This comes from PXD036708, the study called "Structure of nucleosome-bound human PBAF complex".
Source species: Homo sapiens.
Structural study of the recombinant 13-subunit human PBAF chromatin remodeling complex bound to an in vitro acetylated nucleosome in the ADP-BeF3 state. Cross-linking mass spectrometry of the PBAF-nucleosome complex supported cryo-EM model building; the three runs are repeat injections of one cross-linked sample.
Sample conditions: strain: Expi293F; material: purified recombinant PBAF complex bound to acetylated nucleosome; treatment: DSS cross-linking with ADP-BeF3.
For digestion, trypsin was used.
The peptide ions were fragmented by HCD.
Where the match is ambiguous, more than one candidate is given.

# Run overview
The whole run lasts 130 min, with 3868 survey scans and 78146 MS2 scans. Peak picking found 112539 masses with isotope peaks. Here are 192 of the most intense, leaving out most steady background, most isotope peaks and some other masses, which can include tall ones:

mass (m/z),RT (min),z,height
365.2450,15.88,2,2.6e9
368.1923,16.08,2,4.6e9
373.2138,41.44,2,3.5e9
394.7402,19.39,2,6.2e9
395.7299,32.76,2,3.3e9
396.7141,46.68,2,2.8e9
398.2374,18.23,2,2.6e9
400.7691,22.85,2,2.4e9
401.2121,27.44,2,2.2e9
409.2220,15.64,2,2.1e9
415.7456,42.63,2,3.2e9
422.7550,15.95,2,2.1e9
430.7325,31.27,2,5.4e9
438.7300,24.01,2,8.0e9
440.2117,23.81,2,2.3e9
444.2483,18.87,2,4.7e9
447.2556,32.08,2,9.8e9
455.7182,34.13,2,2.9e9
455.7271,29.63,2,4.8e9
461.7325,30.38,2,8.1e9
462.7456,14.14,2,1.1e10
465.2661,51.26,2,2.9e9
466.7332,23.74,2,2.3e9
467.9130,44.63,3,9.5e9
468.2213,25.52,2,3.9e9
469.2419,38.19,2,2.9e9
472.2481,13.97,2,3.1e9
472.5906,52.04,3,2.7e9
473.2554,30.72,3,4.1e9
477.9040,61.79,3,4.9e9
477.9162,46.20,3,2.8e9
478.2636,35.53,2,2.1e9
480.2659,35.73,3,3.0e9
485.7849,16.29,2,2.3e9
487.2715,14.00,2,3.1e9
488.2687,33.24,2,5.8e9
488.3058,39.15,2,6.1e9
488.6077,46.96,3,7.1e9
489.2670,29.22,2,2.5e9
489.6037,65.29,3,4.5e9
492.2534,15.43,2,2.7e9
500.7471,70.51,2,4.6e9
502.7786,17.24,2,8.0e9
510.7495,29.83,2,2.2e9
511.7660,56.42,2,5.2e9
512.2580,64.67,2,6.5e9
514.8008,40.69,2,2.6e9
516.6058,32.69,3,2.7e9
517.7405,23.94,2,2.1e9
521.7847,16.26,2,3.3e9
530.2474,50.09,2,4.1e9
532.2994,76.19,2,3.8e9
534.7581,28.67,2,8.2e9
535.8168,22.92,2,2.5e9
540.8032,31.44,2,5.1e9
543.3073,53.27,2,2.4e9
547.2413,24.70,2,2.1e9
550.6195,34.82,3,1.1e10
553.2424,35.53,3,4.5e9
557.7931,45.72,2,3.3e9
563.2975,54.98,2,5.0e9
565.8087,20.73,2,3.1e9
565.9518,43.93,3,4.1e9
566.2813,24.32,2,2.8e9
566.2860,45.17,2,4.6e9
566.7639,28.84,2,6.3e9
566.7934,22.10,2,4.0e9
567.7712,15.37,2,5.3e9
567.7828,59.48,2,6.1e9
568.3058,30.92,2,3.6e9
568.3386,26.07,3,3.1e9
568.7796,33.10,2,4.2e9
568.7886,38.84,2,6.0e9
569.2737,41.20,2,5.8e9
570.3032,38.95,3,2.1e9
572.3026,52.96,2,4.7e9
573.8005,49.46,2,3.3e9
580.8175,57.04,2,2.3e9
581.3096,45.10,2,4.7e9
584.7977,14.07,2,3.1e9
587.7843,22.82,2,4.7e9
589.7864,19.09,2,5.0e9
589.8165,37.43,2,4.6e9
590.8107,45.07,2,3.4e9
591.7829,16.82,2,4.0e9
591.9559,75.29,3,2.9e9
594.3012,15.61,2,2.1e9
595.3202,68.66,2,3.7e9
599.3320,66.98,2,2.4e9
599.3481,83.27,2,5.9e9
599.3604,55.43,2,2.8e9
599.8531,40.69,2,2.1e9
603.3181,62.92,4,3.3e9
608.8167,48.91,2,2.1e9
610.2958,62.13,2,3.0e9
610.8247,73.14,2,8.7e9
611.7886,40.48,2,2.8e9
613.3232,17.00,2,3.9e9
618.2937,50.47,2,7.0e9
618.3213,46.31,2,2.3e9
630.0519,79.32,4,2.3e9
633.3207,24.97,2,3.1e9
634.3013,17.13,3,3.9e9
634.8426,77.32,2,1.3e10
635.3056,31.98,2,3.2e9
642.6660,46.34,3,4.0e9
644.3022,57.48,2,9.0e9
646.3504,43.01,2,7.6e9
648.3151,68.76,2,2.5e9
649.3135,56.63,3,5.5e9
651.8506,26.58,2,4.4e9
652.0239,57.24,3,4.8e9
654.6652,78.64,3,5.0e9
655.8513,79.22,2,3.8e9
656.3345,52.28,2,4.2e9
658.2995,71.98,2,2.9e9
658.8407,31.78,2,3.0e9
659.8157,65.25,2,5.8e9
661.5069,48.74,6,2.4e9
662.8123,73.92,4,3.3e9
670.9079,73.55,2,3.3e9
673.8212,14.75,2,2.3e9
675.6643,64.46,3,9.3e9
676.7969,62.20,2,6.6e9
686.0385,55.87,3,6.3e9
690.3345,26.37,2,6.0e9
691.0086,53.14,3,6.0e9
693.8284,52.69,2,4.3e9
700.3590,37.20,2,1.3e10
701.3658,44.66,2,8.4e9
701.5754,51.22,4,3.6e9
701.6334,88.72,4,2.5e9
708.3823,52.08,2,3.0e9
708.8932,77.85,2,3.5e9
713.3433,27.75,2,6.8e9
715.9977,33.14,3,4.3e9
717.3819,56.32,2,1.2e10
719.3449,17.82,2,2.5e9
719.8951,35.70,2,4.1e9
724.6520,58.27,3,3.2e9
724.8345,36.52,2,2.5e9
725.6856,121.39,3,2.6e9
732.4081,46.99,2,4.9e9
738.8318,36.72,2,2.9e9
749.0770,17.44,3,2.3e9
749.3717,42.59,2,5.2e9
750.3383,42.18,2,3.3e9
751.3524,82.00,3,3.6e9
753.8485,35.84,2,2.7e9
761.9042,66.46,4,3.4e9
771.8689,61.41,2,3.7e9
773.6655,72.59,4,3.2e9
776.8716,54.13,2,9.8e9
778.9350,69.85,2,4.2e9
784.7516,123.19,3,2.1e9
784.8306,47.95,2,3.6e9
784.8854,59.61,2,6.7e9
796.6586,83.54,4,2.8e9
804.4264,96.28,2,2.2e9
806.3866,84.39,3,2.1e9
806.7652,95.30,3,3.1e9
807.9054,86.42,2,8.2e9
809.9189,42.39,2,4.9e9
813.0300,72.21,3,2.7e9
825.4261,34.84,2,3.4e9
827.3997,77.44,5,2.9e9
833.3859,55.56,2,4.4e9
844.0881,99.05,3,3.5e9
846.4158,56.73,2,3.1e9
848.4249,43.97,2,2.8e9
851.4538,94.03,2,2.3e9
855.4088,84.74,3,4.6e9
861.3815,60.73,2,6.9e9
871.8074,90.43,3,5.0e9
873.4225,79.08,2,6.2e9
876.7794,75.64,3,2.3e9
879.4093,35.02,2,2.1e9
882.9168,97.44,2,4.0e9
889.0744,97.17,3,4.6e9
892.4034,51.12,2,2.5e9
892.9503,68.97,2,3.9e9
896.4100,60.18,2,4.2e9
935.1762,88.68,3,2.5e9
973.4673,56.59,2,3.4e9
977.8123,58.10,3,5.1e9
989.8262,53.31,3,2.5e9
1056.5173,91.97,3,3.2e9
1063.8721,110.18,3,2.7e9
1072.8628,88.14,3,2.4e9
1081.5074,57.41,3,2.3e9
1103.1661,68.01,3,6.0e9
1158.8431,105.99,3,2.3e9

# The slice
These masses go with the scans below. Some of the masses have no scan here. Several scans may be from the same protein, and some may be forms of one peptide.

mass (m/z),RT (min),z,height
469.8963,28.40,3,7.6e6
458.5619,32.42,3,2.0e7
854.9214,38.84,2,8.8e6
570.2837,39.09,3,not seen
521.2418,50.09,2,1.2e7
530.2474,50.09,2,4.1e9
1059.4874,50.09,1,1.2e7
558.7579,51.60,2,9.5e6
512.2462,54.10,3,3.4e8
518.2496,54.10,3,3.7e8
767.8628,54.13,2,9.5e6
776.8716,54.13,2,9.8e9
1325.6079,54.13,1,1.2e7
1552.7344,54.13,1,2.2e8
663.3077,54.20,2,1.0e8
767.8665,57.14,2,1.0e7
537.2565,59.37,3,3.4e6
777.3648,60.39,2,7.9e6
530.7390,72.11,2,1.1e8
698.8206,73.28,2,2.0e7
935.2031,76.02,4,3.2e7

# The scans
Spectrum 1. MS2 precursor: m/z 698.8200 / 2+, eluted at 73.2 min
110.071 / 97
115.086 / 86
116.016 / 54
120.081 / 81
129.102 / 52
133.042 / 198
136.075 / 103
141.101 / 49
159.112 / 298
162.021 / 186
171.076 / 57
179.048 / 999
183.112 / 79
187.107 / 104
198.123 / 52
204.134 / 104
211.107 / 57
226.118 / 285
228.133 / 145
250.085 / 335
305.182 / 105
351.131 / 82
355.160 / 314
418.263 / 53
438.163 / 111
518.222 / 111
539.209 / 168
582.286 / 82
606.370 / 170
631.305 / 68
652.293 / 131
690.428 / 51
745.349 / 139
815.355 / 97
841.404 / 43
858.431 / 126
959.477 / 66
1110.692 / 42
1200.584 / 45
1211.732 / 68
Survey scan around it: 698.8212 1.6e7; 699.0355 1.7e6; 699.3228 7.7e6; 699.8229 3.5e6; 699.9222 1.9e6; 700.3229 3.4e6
Best match: LNPQEYLTSTAC[Carbamidomethyl], probability 99%
Ions assigned:
110.071 / 97 = none
115.086 / 86 = none
116.016 / 54 = none
120.081 / 81 = none
129.102 / 52 = none
133.042 / 198 = imm(C(cam))
136.075 / 103 = imm(Y)
141.101 / 49 = none
159.112 / 298 = none
162.021 / 186 = none
171.076 / 57 = none
179.048 / 999 = y1
183.112 / 79 = none
187.107 / 104 = none
198.123 / 52 = PQ-CO internal
204.134 / 104 = none
211.107 / 57 = b2-NH3
226.118 / 285 = PQ internal
228.133 / 145 = b2
250.085 / 335 = y2
305.182 / 105 = none
351.131 / 82 = y3
355.160 / 314 = PQE internal
418.263 / 53 = none
438.163 / 111 = y4
518.222 / 111 = PQEY internal
539.209 / 168 = y5
582.286 / 82 = b5
606.370 / 170 = none
631.305 / 68 = PQEYL internal
652.293 / 131 = y6
690.428 / 51 = none
745.349 / 139 = b6
815.355 / 97 = y7
841.404 / 43 = b7-NH3
858.431 / 126 = b7
959.477 / 66 = b8
1110.692 / 42 = none
1200.584 / 45 = b11-H2O
1211.732 / 68 = none

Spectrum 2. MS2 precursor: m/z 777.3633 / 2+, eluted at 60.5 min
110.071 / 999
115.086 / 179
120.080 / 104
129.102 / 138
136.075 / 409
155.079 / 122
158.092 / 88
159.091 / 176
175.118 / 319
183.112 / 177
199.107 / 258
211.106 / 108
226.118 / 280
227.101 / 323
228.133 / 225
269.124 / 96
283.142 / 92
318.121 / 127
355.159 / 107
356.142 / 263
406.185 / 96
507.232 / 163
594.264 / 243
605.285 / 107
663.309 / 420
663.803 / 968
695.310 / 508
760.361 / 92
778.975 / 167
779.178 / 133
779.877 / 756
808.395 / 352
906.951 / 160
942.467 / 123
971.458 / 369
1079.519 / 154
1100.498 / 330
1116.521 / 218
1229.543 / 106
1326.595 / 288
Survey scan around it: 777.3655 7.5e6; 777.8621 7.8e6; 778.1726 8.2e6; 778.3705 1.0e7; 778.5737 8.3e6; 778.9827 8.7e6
Best match: LNPQ[Deamidated]EYLTSTAC[Carbamidomethyl]R, probability 99%
Ions assigned:
110.071 / 999 = none
115.086 / 179 = none
120.080 / 104 = none
129.102 / 138 = none
136.075 / 409 = imm(Y)
155.079 / 122 = none
158.092 / 88 = y1-NH3
159.091 / 176 = none
175.118 / 319 = y1
183.112 / 177 = none
199.107 / 258 = PQ[Deamidated]-CO internal
211.106 / 108 = b2-NH3
226.118 / 280 = none
227.101 / 323 = PQ[Deamidated] internal
228.133 / 225 = b2
269.124 / 96 = none
283.142 / 92 = none
318.121 / 127 = y2-NH3
355.159 / 107 = none
356.142 / 263 = PQ[Deamidated]E internal
406.185 / 96 = y3
507.232 / 163 = y4
594.264 / 243 = y5
605.285 / 107 = none
663.309 / 420 = none
663.803 / 968 = y11++
695.310 / 508 = y6
760.361 / 92 = none
778.975 / 167 = none
779.178 / 133 = none
779.877 / 756 = none
808.395 / 352 = y7
906.951 / 160 = none
942.467 / 123 = none
971.458 / 369 = y8
1079.519 / 154 = none
1100.498 / 330 = y9
1116.521 / 218 = none
1229.543 / 106 = y10
1326.595 / 288 = y11

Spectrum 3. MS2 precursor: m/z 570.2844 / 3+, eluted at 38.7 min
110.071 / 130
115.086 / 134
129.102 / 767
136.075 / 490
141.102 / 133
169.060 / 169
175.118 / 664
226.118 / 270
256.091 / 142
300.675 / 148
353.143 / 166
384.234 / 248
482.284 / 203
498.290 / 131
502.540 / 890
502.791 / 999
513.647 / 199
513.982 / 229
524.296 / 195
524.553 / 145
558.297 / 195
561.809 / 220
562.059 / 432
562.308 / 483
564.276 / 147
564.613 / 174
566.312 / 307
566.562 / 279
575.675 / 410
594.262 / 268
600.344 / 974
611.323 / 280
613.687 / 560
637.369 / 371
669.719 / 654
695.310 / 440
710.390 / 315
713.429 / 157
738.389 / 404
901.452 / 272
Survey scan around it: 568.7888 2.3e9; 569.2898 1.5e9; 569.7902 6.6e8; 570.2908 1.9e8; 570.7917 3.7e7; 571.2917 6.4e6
Relative to scan 2, this peptide measures about 155.12 Da heavier. Recurring here: that scan's y1, y5 and y6.
Best match: RLNPQEYLTSTAC[Carbamidomethyl]R, probability 90%
Ions assigned:
110.071 / 130 = none
115.086 / 134 = none
129.102 / 767 = none
136.075 / 490 = imm(Y)
141.102 / 133 = none
169.060 / 169 = none
175.118 / 664 = y1
226.118 / 270 = none
256.091 / 142 = none
300.675 / 148 = none
353.143 / 166 = none
384.234 / 248 = b3
482.284 / 203 = none
498.290 / 131 = none
502.540 / 890 = none
502.791 / 999 = none
513.647 / 199 = none
513.982 / 229 = none
524.296 / 195 = none
524.553 / 145 = none
558.297 / 195 = b9++
561.809 / 220 = none
562.059 / 432 = none
562.308 / 483 = none
564.276 / 147 = precursor-H2O+++
564.613 / 174 = precursor-NH3+++
566.312 / 307 = none
566.562 / 279 = none
575.675 / 410 = none
594.262 / 268 = y5
600.344 / 974 = none
611.323 / 280 = none
613.687 / 560 = none
637.369 / 371 = none
669.719 / 654 = none
695.310 / 440 = y6
710.390 / 315 = a6
713.429 / 157 = none
738.389 / 404 = b6
901.452 / 272 = b7

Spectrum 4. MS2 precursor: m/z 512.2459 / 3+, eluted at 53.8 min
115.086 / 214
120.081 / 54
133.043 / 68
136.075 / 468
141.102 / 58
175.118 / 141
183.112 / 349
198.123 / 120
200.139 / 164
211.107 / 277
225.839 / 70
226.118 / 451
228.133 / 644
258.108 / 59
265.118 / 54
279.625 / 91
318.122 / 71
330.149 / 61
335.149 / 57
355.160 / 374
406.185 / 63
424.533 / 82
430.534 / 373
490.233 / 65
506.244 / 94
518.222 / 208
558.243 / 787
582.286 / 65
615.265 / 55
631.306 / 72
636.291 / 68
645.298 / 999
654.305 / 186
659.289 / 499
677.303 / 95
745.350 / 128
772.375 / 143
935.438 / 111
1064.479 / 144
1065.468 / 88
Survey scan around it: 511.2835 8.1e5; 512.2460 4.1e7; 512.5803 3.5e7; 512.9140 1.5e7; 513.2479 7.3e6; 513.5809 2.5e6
Best match: LNPQEYLTST[Dehydrated]AC[Carbamidomethyl]R, probability 40%; alternatively LNPQEYLTS[Dehydrated]TAC[Carbamidomethyl]R, probability 30%; alternatively LNPQEYLT[Dehydrated]STAC[Carbamidomethyl]R, probability 20%
Same sequence; the site is what is uncertain.
Ions assigned, taking the likeliest candidate:
115.086 / 214 = none
120.081 / 54 = none
133.043 / 68 = imm(C(cam))
136.075 / 468 = imm(Y)
141.102 / 58 = none
175.118 / 141 = y1
183.112 / 349 = none
198.123 / 120 = PQ-CO internal
200.139 / 164 = a2
211.107 / 277 = b2-NH3
225.839 / 70 = none
226.118 / 451 = PQ internal
228.133 / 644 = b2
258.108 / 59 = QE internal
265.118 / 54 = none
279.625 / 91 = y5-H2O++
318.122 / 71 = y2-NH3
330.149 / 61 = y6-H2O++
335.149 / 57 = y2
355.160 / 374 = PQE internal
406.185 / 63 = y3
424.533 / 82 = none
430.534 / 373 = none
490.233 / 65 = none
506.244 / 94 = precursor-H2O+++
518.222 / 208 = PQEY internal
558.243 / 787 = y5-H2O
582.286 / 65 = b5
615.265 / 55 = none
631.306 / 72 = PQEYL internal
636.291 / 68 = none
645.298 / 999 = y11-H2O++
654.305 / 186 = y11++
659.289 / 499 = y6-H2O
677.303 / 95 = y6
745.350 / 128 = b6
772.375 / 143 = y7-H2O
935.438 / 111 = y8-H2O
1064.479 / 144 = y9-H2O
1065.468 / 88 = y9-NH3

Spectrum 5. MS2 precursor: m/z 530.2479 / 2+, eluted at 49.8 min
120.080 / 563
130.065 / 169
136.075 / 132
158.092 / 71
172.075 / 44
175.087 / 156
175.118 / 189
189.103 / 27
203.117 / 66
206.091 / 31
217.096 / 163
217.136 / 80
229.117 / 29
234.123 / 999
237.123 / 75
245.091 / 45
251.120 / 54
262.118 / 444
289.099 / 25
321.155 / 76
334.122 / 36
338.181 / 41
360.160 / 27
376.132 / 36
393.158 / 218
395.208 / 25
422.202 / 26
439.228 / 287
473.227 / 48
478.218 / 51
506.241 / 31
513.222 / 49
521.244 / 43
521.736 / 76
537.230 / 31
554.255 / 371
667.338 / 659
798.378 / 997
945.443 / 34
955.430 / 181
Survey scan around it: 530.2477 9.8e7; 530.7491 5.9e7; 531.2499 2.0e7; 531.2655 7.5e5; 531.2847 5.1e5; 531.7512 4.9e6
Best match: NFMIDTYR, probability 99%
Ions assigned:
120.080 / 563 = imm(F)
130.065 / 169 = none
136.075 / 132 = imm(Y)
158.092 / 71 = y1-NH3
172.075 / 44 = none
175.087 / 156 = none
175.118 / 189 = y1
189.103 / 27 = none
203.117 / 66 = none
206.091 / 31 = none
217.096 / 163 = none
217.136 / 80 = none
229.117 / 29 = ID internal
234.123 / 999 = a2
237.123 / 75 = none
245.091 / 45 = b2-NH3
251.120 / 54 = none
262.118 / 444 = b2
289.099 / 25 = none
321.155 / 76 = y2-NH3
334.122 / 36 = none
338.181 / 41 = y2
360.160 / 27 = MID internal
376.132 / 36 = b3-NH3
393.158 / 218 = b3
395.208 / 25 = none
422.202 / 26 = y3-NH3
439.228 / 287 = y3
473.227 / 48 = y7++
478.218 / 51 = none
506.241 / 31 = b4
513.222 / 49 = none
521.244 / 43 = precursor-H2O++
521.736 / 76 = precursor-NH3++
537.230 / 31 = y4-NH3
554.255 / 371 = y4
667.338 / 659 = y5
798.378 / 997 = y6
945.443 / 34 = y7
955.430 / 181 = none

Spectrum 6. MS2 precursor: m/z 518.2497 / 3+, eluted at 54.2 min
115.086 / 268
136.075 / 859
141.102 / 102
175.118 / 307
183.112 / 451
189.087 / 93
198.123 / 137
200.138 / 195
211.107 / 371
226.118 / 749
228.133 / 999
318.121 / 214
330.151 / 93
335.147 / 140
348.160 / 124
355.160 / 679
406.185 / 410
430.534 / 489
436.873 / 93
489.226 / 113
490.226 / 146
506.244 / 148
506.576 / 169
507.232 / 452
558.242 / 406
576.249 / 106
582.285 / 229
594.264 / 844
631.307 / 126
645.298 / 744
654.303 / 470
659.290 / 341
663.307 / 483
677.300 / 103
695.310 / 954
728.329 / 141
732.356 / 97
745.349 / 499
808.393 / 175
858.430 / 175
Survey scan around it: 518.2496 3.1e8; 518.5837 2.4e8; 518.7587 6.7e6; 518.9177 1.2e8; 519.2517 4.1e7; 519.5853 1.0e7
Relative to scan 2, this peptide measures about 0.98 Da lighter. Shared peaks include that scan's b2, y1, y3, y4, y5, y6 and y7. Shifted by that mass, divided by the ion's charge: scan 2's y11++ to 663.307.
Best match: LNPQEYLTSTAC[Carbamidomethyl]R, probability 99%
Ions assigned:
115.086 / 268 = none
136.075 / 859 = imm(Y)
141.102 / 102 = none
175.118 / 307 = y1
183.112 / 451 = none
189.087 / 93 = TS internal
198.123 / 137 = PQ-CO internal
200.138 / 195 = a2
211.107 / 371 = b2-NH3
226.118 / 749 = PQ internal
228.133 / 999 = b2
318.121 / 214 = y2-NH3
330.151 / 93 = none
335.147 / 140 = y2
348.160 / 124 = y6++
355.160 / 679 = PQE internal
406.185 / 410 = y3
430.534 / 489 = none
436.873 / 93 = none
489.226 / 113 = y4-H2O
490.226 / 146 = none
506.244 / 148 = none
506.576 / 169 = none
507.232 / 452 = y4
558.242 / 406 = none
576.249 / 106 = y5-H2O
582.285 / 229 = b5
594.264 / 844 = y5
631.307 / 126 = PQEYL internal
645.298 / 744 = none
654.303 / 470 = y11-H2O++
659.290 / 341 = none
663.307 / 483 = y11++
677.300 / 103 = y6-H2O
695.310 / 954 = y6
728.329 / 141 = none
732.356 / 97 = PQEYLT internal
745.349 / 499 = b6
808.393 / 175 = y7
858.430 / 175 = b7

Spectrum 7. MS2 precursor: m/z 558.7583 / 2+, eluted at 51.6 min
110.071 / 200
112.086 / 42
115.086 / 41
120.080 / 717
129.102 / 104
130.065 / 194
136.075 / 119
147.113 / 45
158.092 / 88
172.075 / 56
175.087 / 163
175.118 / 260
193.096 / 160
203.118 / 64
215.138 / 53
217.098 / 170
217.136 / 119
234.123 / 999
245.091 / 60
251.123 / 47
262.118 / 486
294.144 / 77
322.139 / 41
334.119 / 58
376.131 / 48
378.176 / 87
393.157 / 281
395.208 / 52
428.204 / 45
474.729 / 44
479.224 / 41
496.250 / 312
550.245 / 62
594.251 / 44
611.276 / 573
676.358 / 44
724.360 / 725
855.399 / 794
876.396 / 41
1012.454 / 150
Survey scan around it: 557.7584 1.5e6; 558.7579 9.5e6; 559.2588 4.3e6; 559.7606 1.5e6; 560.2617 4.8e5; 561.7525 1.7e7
Best match: no confident match

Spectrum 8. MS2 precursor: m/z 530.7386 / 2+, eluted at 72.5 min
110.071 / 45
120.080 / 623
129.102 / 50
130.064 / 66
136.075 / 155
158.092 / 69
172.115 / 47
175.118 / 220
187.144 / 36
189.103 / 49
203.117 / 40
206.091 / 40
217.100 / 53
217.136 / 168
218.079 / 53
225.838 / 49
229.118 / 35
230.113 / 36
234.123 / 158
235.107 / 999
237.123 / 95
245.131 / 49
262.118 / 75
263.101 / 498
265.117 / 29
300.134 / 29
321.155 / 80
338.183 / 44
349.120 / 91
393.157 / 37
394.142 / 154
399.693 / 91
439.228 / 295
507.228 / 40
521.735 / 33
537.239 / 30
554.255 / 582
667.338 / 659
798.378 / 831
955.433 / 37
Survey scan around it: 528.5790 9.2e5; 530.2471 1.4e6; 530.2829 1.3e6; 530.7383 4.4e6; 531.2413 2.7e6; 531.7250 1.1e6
Against scan 5, this peptide measures about 0.98 Da heavier. The peaks in common include scan 5's y1, y2, y3, y4, y5 and y6. Moved by the same mass: that scan's b2 to 263.101, b3 to 394.142, b4 to 507.228.
Best match: N[Deamidated]FMIDTYR, probability 98%
Ions assigned:
110.071 / 45 = none
120.080 / 623 = imm(F)
129.102 / 50 = none
130.064 / 66 = none
136.075 / 155 = imm(Y)
158.092 / 69 = y1-NH3
172.115 / 47 = none
175.118 / 220 = y1
187.144 / 36 = none
189.103 / 49 = none
203.117 / 40 = none
206.091 / 40 = none
217.100 / 53 = none
217.136 / 168 = MI-CO internal
218.079 / 53 = none
225.838 / 49 = none
229.118 / 35 = ID internal
230.113 / 36 = none
234.123 / 158 = none
235.107 / 999 = a2
237.123 / 95 = TY-CO internal
245.131 / 49 = MI internal
262.118 / 75 = none
263.101 / 498 = b2
265.117 / 29 = TY internal
300.134 / 29 = none
321.155 / 80 = y2-NH3
338.183 / 44 = y2
349.120 / 91 = none
393.157 / 37 = none
394.142 / 154 = b3
399.693 / 91 = y6++
439.228 / 295 = y3
507.228 / 40 = b4
521.735 / 33 = precursor-H2O++
537.239 / 30 = none
554.255 / 582 = y4
667.338 / 659 = y5
798.378 / 831 = y6
955.433 / 37 = none

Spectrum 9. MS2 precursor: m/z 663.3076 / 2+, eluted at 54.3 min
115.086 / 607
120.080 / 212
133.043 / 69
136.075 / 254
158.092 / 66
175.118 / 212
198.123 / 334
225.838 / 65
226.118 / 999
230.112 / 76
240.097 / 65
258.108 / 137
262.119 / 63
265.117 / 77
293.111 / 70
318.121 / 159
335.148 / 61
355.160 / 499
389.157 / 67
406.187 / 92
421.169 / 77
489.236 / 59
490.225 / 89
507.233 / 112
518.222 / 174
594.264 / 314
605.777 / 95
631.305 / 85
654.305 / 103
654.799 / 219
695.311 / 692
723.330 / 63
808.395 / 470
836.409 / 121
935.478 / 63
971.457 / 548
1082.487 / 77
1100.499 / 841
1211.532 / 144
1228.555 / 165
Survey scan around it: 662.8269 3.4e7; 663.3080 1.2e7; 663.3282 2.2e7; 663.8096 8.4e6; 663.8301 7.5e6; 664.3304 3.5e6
Relative to scan 6, this peptide measures about 227.13 Da lighter. The peaks in common include that scan's y1, y2, y3, y4, y5, y6 and y7. Moved by the same mass: scan 6's b5 to 355.160 (b3 here), b6 to 518.222 (b4 here), b7 to 631.305 (b5 here).
Best match: PQEYLTSTAC[Carbamidomethyl]R, probability 99%
Ions assigned:
115.086 / 607 = none
120.080 / 212 = none
133.043 / 69 = imm(C(cam))
136.075 / 254 = imm(Y)
158.092 / 66 = y1-NH3
175.118 / 212 = y1
198.123 / 334 = a2
225.838 / 65 = none
226.118 / 999 = b2
230.112 / 76 = QE-CO internal
240.097 / 65 = QE-H2O internal
258.108 / 137 = QE internal
262.119 / 63 = none
265.117 / 77 = EY-CO internal
293.111 / 70 = EY internal
318.121 / 159 = y2-NH3
335.148 / 61 = y2
355.160 / 499 = b3
389.157 / 67 = y3-NH3
406.187 / 92 = y3
421.169 / 77 = QEY internal
489.236 / 59 = none
490.225 / 89 = a4
507.233 / 112 = y4
518.222 / 174 = b4
594.264 / 314 = y5
605.777 / 95 = y10-H2O++
631.305 / 85 = b5
654.305 / 103 = precursor-H2O++
654.799 / 219 = precursor-NH3++
695.311 / 692 = y6
723.330 / 63 = none
808.395 / 470 = y7
836.409 / 121 = none
935.478 / 63 = none
971.457 / 548 = y8
1082.487 / 77 = y9-H2O
1100.499 / 841 = y9
1211.532 / 144 = y10-NH3
1228.555 / 165 = y10

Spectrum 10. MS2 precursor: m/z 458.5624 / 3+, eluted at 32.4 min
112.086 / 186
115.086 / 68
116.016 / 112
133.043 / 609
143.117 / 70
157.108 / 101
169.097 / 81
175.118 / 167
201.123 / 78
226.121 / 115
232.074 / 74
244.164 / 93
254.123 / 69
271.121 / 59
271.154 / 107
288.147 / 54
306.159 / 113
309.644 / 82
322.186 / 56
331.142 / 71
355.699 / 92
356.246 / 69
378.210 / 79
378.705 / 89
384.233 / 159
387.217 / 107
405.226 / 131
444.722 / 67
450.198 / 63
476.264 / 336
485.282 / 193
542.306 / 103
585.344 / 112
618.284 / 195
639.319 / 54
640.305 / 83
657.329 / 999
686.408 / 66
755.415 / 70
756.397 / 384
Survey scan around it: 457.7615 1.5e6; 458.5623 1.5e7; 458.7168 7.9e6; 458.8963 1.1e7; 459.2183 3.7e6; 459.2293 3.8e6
Best match: no confident match

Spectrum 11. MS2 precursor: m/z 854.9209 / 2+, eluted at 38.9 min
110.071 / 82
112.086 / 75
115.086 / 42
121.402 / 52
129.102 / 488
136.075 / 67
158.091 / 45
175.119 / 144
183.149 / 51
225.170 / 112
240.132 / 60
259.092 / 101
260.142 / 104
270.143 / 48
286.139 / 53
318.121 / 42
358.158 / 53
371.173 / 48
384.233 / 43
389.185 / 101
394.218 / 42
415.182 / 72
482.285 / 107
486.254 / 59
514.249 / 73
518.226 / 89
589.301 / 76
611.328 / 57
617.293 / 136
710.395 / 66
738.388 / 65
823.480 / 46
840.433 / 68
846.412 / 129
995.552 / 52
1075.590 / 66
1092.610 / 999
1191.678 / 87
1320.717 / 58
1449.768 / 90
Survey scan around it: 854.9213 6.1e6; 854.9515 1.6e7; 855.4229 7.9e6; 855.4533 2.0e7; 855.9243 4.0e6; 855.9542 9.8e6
Same neutral mass as scan 3, in a different charge state and at about the same time. Recurring here: scan 3's b3, b6 and y1.
Best match: RLNPQEYLTSTAC[Carbamidomethyl]R, probability 60%; alternatively something else, probability 40%
Ions assigned:
110.071 / 82 = none
112.086 / 75 = imm(R-NH3)
115.086 / 42 = none
121.402 / 52 = none
129.102 / 488 = none
136.075 / 67 = imm(Y)
158.091 / 45 = y1-NH3
175.119 / 144 = y1
183.149 / 51 = none
225.170 / 112 = none
240.132 / 60 = none
259.092 / 101 = none
260.142 / 104 = none
270.143 / 48 = none
286.139 / 53 = none
318.121 / 42 = y2-NH3
358.158 / 53 = none
371.173 / 48 = none
384.233 / 43 = b3
389.185 / 101 = none
394.218 / 42 = none
415.182 / 72 = none
482.285 / 107 = none
486.254 / 59 = none
514.249 / 73 = none
518.226 / 89 = none
589.301 / 76 = none
611.328 / 57 = none
617.293 / 136 = none
710.395 / 66 = a6
738.388 / 65 = b6
823.480 / 46 = none
840.433 / 68 = none
846.412 / 129 = precursor-NH3++
995.552 / 52 = none
1075.590 / 66 = none
1092.610 / 999 = none
1191.678 / 87 = none
1320.717 / 58 = none
1449.768 / 90 = none

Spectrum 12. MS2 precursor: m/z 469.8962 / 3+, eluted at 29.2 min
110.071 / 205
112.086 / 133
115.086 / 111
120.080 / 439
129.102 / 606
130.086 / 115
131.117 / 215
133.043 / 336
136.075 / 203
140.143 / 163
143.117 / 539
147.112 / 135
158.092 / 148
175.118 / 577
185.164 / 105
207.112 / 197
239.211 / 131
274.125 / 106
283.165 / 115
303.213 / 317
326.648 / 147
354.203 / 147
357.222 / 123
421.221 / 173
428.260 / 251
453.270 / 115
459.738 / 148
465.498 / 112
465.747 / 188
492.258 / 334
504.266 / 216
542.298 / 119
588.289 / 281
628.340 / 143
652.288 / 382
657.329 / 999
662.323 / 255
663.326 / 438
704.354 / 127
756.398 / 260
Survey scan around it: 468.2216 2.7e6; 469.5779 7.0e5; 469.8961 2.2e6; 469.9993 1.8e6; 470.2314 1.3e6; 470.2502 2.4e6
Best match: RNLTGDVC[Carbamidomethyl]AVM[Oxidation]R, probability 99%
Ions assigned:
110.071 / 205 = none
112.086 / 133 = imm(R-NH3)
115.086 / 111 = none
120.080 / 439 = none
129.102 / 606 = none
130.086 / 115 = none
131.117 / 215 = none
133.043 / 336 = imm(C(cam))
136.075 / 203 = none
140.143 / 163 = none
143.117 / 539 = none
147.112 / 135 = none
158.092 / 148 = y1-NH3
175.118 / 577 = y1
185.164 / 105 = none
207.112 / 197 = none
239.211 / 131 = none
274.125 / 106 = none
283.165 / 115 = none
303.213 / 317 = none
326.648 / 147 = y5++
354.203 / 147 = none
357.222 / 123 = y3-CH4SO
421.221 / 173 = y3
428.260 / 251 = y4-CH4SO
453.270 / 115 = none
459.738 / 148 = none
465.498 / 112 = none
465.747 / 188 = none
492.258 / 334 = y4
504.266 / 216 = none
542.298 / 119 = b5
588.289 / 281 = y5-CH4SO
628.340 / 143 = none
652.288 / 382 = y5
657.329 / 999 = b6
662.323 / 255 = none
663.326 / 438 = none
704.354 / 127 = none
756.398 / 260 = b7

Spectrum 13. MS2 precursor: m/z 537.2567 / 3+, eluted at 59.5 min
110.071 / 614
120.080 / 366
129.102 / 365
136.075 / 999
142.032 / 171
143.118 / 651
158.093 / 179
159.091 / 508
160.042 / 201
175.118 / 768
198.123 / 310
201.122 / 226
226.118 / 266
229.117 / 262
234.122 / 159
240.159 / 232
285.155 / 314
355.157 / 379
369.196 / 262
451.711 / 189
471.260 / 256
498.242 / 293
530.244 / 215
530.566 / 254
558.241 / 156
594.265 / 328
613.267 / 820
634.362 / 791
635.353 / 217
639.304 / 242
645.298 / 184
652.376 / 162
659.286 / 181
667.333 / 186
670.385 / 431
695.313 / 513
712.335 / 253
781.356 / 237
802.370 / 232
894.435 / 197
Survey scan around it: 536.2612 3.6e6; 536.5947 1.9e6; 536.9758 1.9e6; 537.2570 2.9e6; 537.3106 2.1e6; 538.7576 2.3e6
Relative to scan 6, this peptide measures about 57.02 Da heavier. The peaks in common include scan 6's y1, y5 and y6. Moved by the same mass: that scan's b2 to 285.155, b5 to 639.304, b6 to 802.370.
Best match: [Carbamidomethyl]-LNPQEYLTSTAC[Carbamidomethyl]R, probability 70%; alternatively something else, probability 30%
Ions assigned:
110.071 / 614 = none
120.080 / 366 = none
129.102 / 365 = none
136.075 / 999 = imm(Y)
142.032 / 171 = none
143.118 / 651 = a1
158.093 / 179 = y1-NH3
159.091 / 508 = none
160.042 / 201 = none
175.118 / 768 = y1
198.123 / 310 = none
201.122 / 226 = none
226.118 / 266 = none
229.117 / 262 = none
234.122 / 159 = none
240.159 / 232 = none
285.155 / 314 = b2
355.157 / 379 = PQE internal
369.196 / 262 = none
451.711 / 189 = none
471.260 / 256 = none
498.242 / 293 = none
530.244 / 215 = none
530.566 / 254 = none
558.241 / 156 = none
594.265 / 328 = y5
613.267 / 820 = none
634.362 / 791 = none
635.353 / 217 = none
639.304 / 242 = b5
645.298 / 184 = none
652.376 / 162 = none
659.286 / 181 = none
667.333 / 186 = none
670.385 / 431 = none
695.313 / 513 = y6
712.335 / 253 = none
781.356 / 237 = none
802.370 / 232 = b6
894.435 / 197 = none

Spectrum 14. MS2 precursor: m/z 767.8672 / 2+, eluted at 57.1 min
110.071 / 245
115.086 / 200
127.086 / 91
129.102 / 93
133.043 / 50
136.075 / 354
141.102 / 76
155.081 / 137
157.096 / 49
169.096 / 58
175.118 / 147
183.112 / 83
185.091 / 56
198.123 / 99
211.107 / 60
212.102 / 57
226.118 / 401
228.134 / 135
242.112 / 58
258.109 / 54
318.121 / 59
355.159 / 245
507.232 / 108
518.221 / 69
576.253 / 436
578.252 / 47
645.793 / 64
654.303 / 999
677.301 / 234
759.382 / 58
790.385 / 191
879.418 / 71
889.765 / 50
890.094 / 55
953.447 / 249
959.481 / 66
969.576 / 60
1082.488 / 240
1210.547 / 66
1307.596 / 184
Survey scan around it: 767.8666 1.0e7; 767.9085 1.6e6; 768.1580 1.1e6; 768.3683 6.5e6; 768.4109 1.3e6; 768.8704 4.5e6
Relative to scan 6, the neutral mass is about 18.01 Da lighter. Shared peaks include that scan's b2, y1 and y4. Moved by the same mass, divided by the ion's charge: scan 6's y5 to 576.253, y6 to 677.301, y7 to 790.385, y11++ to 654.303.
Best match: LNPQEYLTS[Dehydrated]TAC[Carbamidomethyl]R, probability 80%; alternatively LNPQEYLTST[Dehydrated]AC[Carbamidomethyl]R, probability 5%
Same sequence; the site is what is uncertain.
Ions assigned, taking the likeliest candidate:
110.071 / 245 = none
115.086 / 200 = none
127.086 / 91 = none
129.102 / 93 = none
133.043 / 50 = imm(C(cam))
136.075 / 354 = imm(Y)
141.102 / 76 = none
155.081 / 137 = none
157.096 / 49 = none
169.096 / 58 = none
175.118 / 147 = y1
183.112 / 83 = none
185.091 / 56 = none
198.123 / 99 = PQ-CO internal
211.107 / 60 = b2-NH3
212.102 / 57 = NP internal
226.118 / 401 = PQ internal
228.134 / 135 = b2
242.112 / 58 = S[Dehydrated]TA internal
258.109 / 54 = QE internal
318.121 / 59 = y2-NH3
355.159 / 245 = PQE internal
507.232 / 108 = y4
518.221 / 69 = PQEY internal
576.253 / 436 = y5
578.252 / 47 = none
645.793 / 64 = y11-NH3++
654.303 / 999 = y11++
677.301 / 234 = y6
759.382 / 58 = none
790.385 / 191 = y7
879.418 / 71 = none
889.765 / 50 = none
890.094 / 55 = none
953.447 / 249 = y8
959.481 / 66 = b8
969.576 / 60 = none
1082.488 / 240 = y9
1210.547 / 66 = y10
1307.596 / 184 = y11

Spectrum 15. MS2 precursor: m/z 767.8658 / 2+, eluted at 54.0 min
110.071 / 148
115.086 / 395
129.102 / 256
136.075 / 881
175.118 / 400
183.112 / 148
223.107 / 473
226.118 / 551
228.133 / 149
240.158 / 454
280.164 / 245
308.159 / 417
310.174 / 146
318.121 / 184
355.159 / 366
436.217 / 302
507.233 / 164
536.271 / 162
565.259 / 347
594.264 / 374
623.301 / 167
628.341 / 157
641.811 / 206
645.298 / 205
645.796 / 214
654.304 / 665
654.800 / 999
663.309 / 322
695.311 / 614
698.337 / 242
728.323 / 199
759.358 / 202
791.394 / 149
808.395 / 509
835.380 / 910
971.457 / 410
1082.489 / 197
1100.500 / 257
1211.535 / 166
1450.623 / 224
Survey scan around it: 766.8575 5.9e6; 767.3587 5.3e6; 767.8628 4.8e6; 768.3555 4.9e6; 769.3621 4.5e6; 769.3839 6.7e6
Compared with scan 6, the neutral mass is about 18.01 Da lighter. Shared peaks include scan 6's b2, y1, y4, y5, y6 and y7. Shifted by that mass, divided by the ion's charge: that scan's y11++ to 654.304.
Best match: LNPQE[Dehydrated]YLTSTAC[Carbamidomethyl]R, probability 80%; alternatively something else, probability 20%
Ions assigned:
110.071 / 148 = none
115.086 / 395 = none
129.102 / 256 = none
136.075 / 881 = imm(Y)
175.118 / 400 = y1
183.112 / 148 = none
223.107 / 473 = none
226.118 / 551 = PQ internal
228.133 / 149 = b2
240.158 / 454 = none
280.164 / 245 = none
308.159 / 417 = b3-NH3
310.174 / 146 = none
318.121 / 184 = y2-NH3
355.159 / 366 = none
436.217 / 302 = b4-NH3
507.233 / 164 = y4
536.271 / 162 = none
565.259 / 347 = none
594.264 / 374 = y5
623.301 / 167 = none
628.341 / 157 = none
641.811 / 206 = none
645.298 / 205 = y11-H2O++
645.796 / 214 = y11-NH3++
654.304 / 665 = y11++
654.800 / 999 = y11++ isotope
663.309 / 322 = none
695.311 / 614 = y6
698.337 / 242 = none
728.323 / 199 = none
759.358 / 202 = precursor-NH3++
791.394 / 149 = none
808.395 / 509 = y7
835.380 / 910 = none
971.457 / 410 = y8
1082.489 / 197 = y9
1100.500 / 257 = none
1211.535 / 166 = none
1450.623 / 224 = none

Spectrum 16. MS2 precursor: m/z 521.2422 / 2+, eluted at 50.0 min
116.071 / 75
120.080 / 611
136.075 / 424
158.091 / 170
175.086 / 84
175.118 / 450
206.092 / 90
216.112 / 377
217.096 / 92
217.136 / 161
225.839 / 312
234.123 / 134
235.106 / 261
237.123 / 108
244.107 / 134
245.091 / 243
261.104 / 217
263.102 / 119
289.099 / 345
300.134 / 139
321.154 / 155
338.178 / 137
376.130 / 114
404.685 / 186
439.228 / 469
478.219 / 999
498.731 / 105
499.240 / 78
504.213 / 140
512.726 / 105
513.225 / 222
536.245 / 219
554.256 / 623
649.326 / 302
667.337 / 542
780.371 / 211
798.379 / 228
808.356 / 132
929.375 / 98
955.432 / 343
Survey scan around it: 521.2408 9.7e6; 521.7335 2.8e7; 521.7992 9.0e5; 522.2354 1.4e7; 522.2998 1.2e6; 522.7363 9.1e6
Best match: unassigned

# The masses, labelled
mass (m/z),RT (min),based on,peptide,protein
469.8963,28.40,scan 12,RNLTGDVC[Carbamidomethyl]AVM[Oxidation]R,SMARCC1
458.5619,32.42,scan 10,unknown,-
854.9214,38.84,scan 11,RLNPQEYLTSTAC[Carbamidomethyl]R (uncertain),"SMARCC1 (or a close relative), if the peptide is right"
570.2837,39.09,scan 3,RLNPQEYLTSTAC[Carbamidomethyl]R,SMARCC1 (or a close relative)
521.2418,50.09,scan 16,unknown,-
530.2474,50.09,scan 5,NFMIDTYR,SMARCC1 (or a close relative)
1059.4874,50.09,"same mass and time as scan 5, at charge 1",NFMIDTYR,SMARCC1 (or a close relative)
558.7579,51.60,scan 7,unknown,-
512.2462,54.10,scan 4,LNPQEYLTST[Dehydrated]AC[Carbamidomethyl]R (site uncertain),SMARCC1 (or a close relative)
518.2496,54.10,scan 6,LNPQEYLTSTAC[Carbamidomethyl]R,SMARCC1 (or a close relative)
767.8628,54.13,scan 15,LNPQE[Dehydrated]YLTSTAC[Carbamidomethyl]R (uncertain),"SMARCC1 (or a close relative), if the peptide is right"
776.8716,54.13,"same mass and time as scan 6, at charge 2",LNPQEYLTSTAC[Carbamidomethyl]R,SMARCC1 (or a close relative)
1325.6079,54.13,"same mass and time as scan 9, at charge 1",PQEYLTSTAC[Carbamidomethyl]R,SMARCC1 (or a close relative)
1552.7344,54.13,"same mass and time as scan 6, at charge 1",LNPQEYLTSTAC[Carbamidomethyl]R,SMARCC1 (or a close relative)
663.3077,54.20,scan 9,PQEYLTSTAC[Carbamidomethyl]R,SMARCC1 (or a close relative)
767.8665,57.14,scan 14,LNPQEYLTS[Dehydrated]TAC[Carbamidomethyl]R (site uncertain),SMARCC1 (or a close relative)
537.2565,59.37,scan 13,[Carbamidomethyl]-LNPQEYLTSTAC[Carbamidomethyl]R (uncertain),"SMARCC1 (or a close relative), if the peptide is right"
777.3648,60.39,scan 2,LNPQ[Deamidated]EYLTSTAC[Carbamidomethyl]R,SMARCC1 (or a close relative)
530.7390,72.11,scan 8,N[Deamidated]FMIDTYR,SMARCC1 (or a close relative)
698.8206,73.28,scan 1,LNPQEYLTSTAC[Carbamidomethyl],SMARCC1 (or a close relative)
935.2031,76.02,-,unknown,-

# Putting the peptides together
- Scans 1, 2, 3, 4, 5, 6, 8, 9, 12 and 14: 6 peptides of SWI/SNF complex subunit SMARCC1 (SMARCC1, Q92922). These scans cover residues 492-524 of its 1105 residues. 5 of the peptides could also come from a close relative. Scans 11, 13 and 15 may belong here too.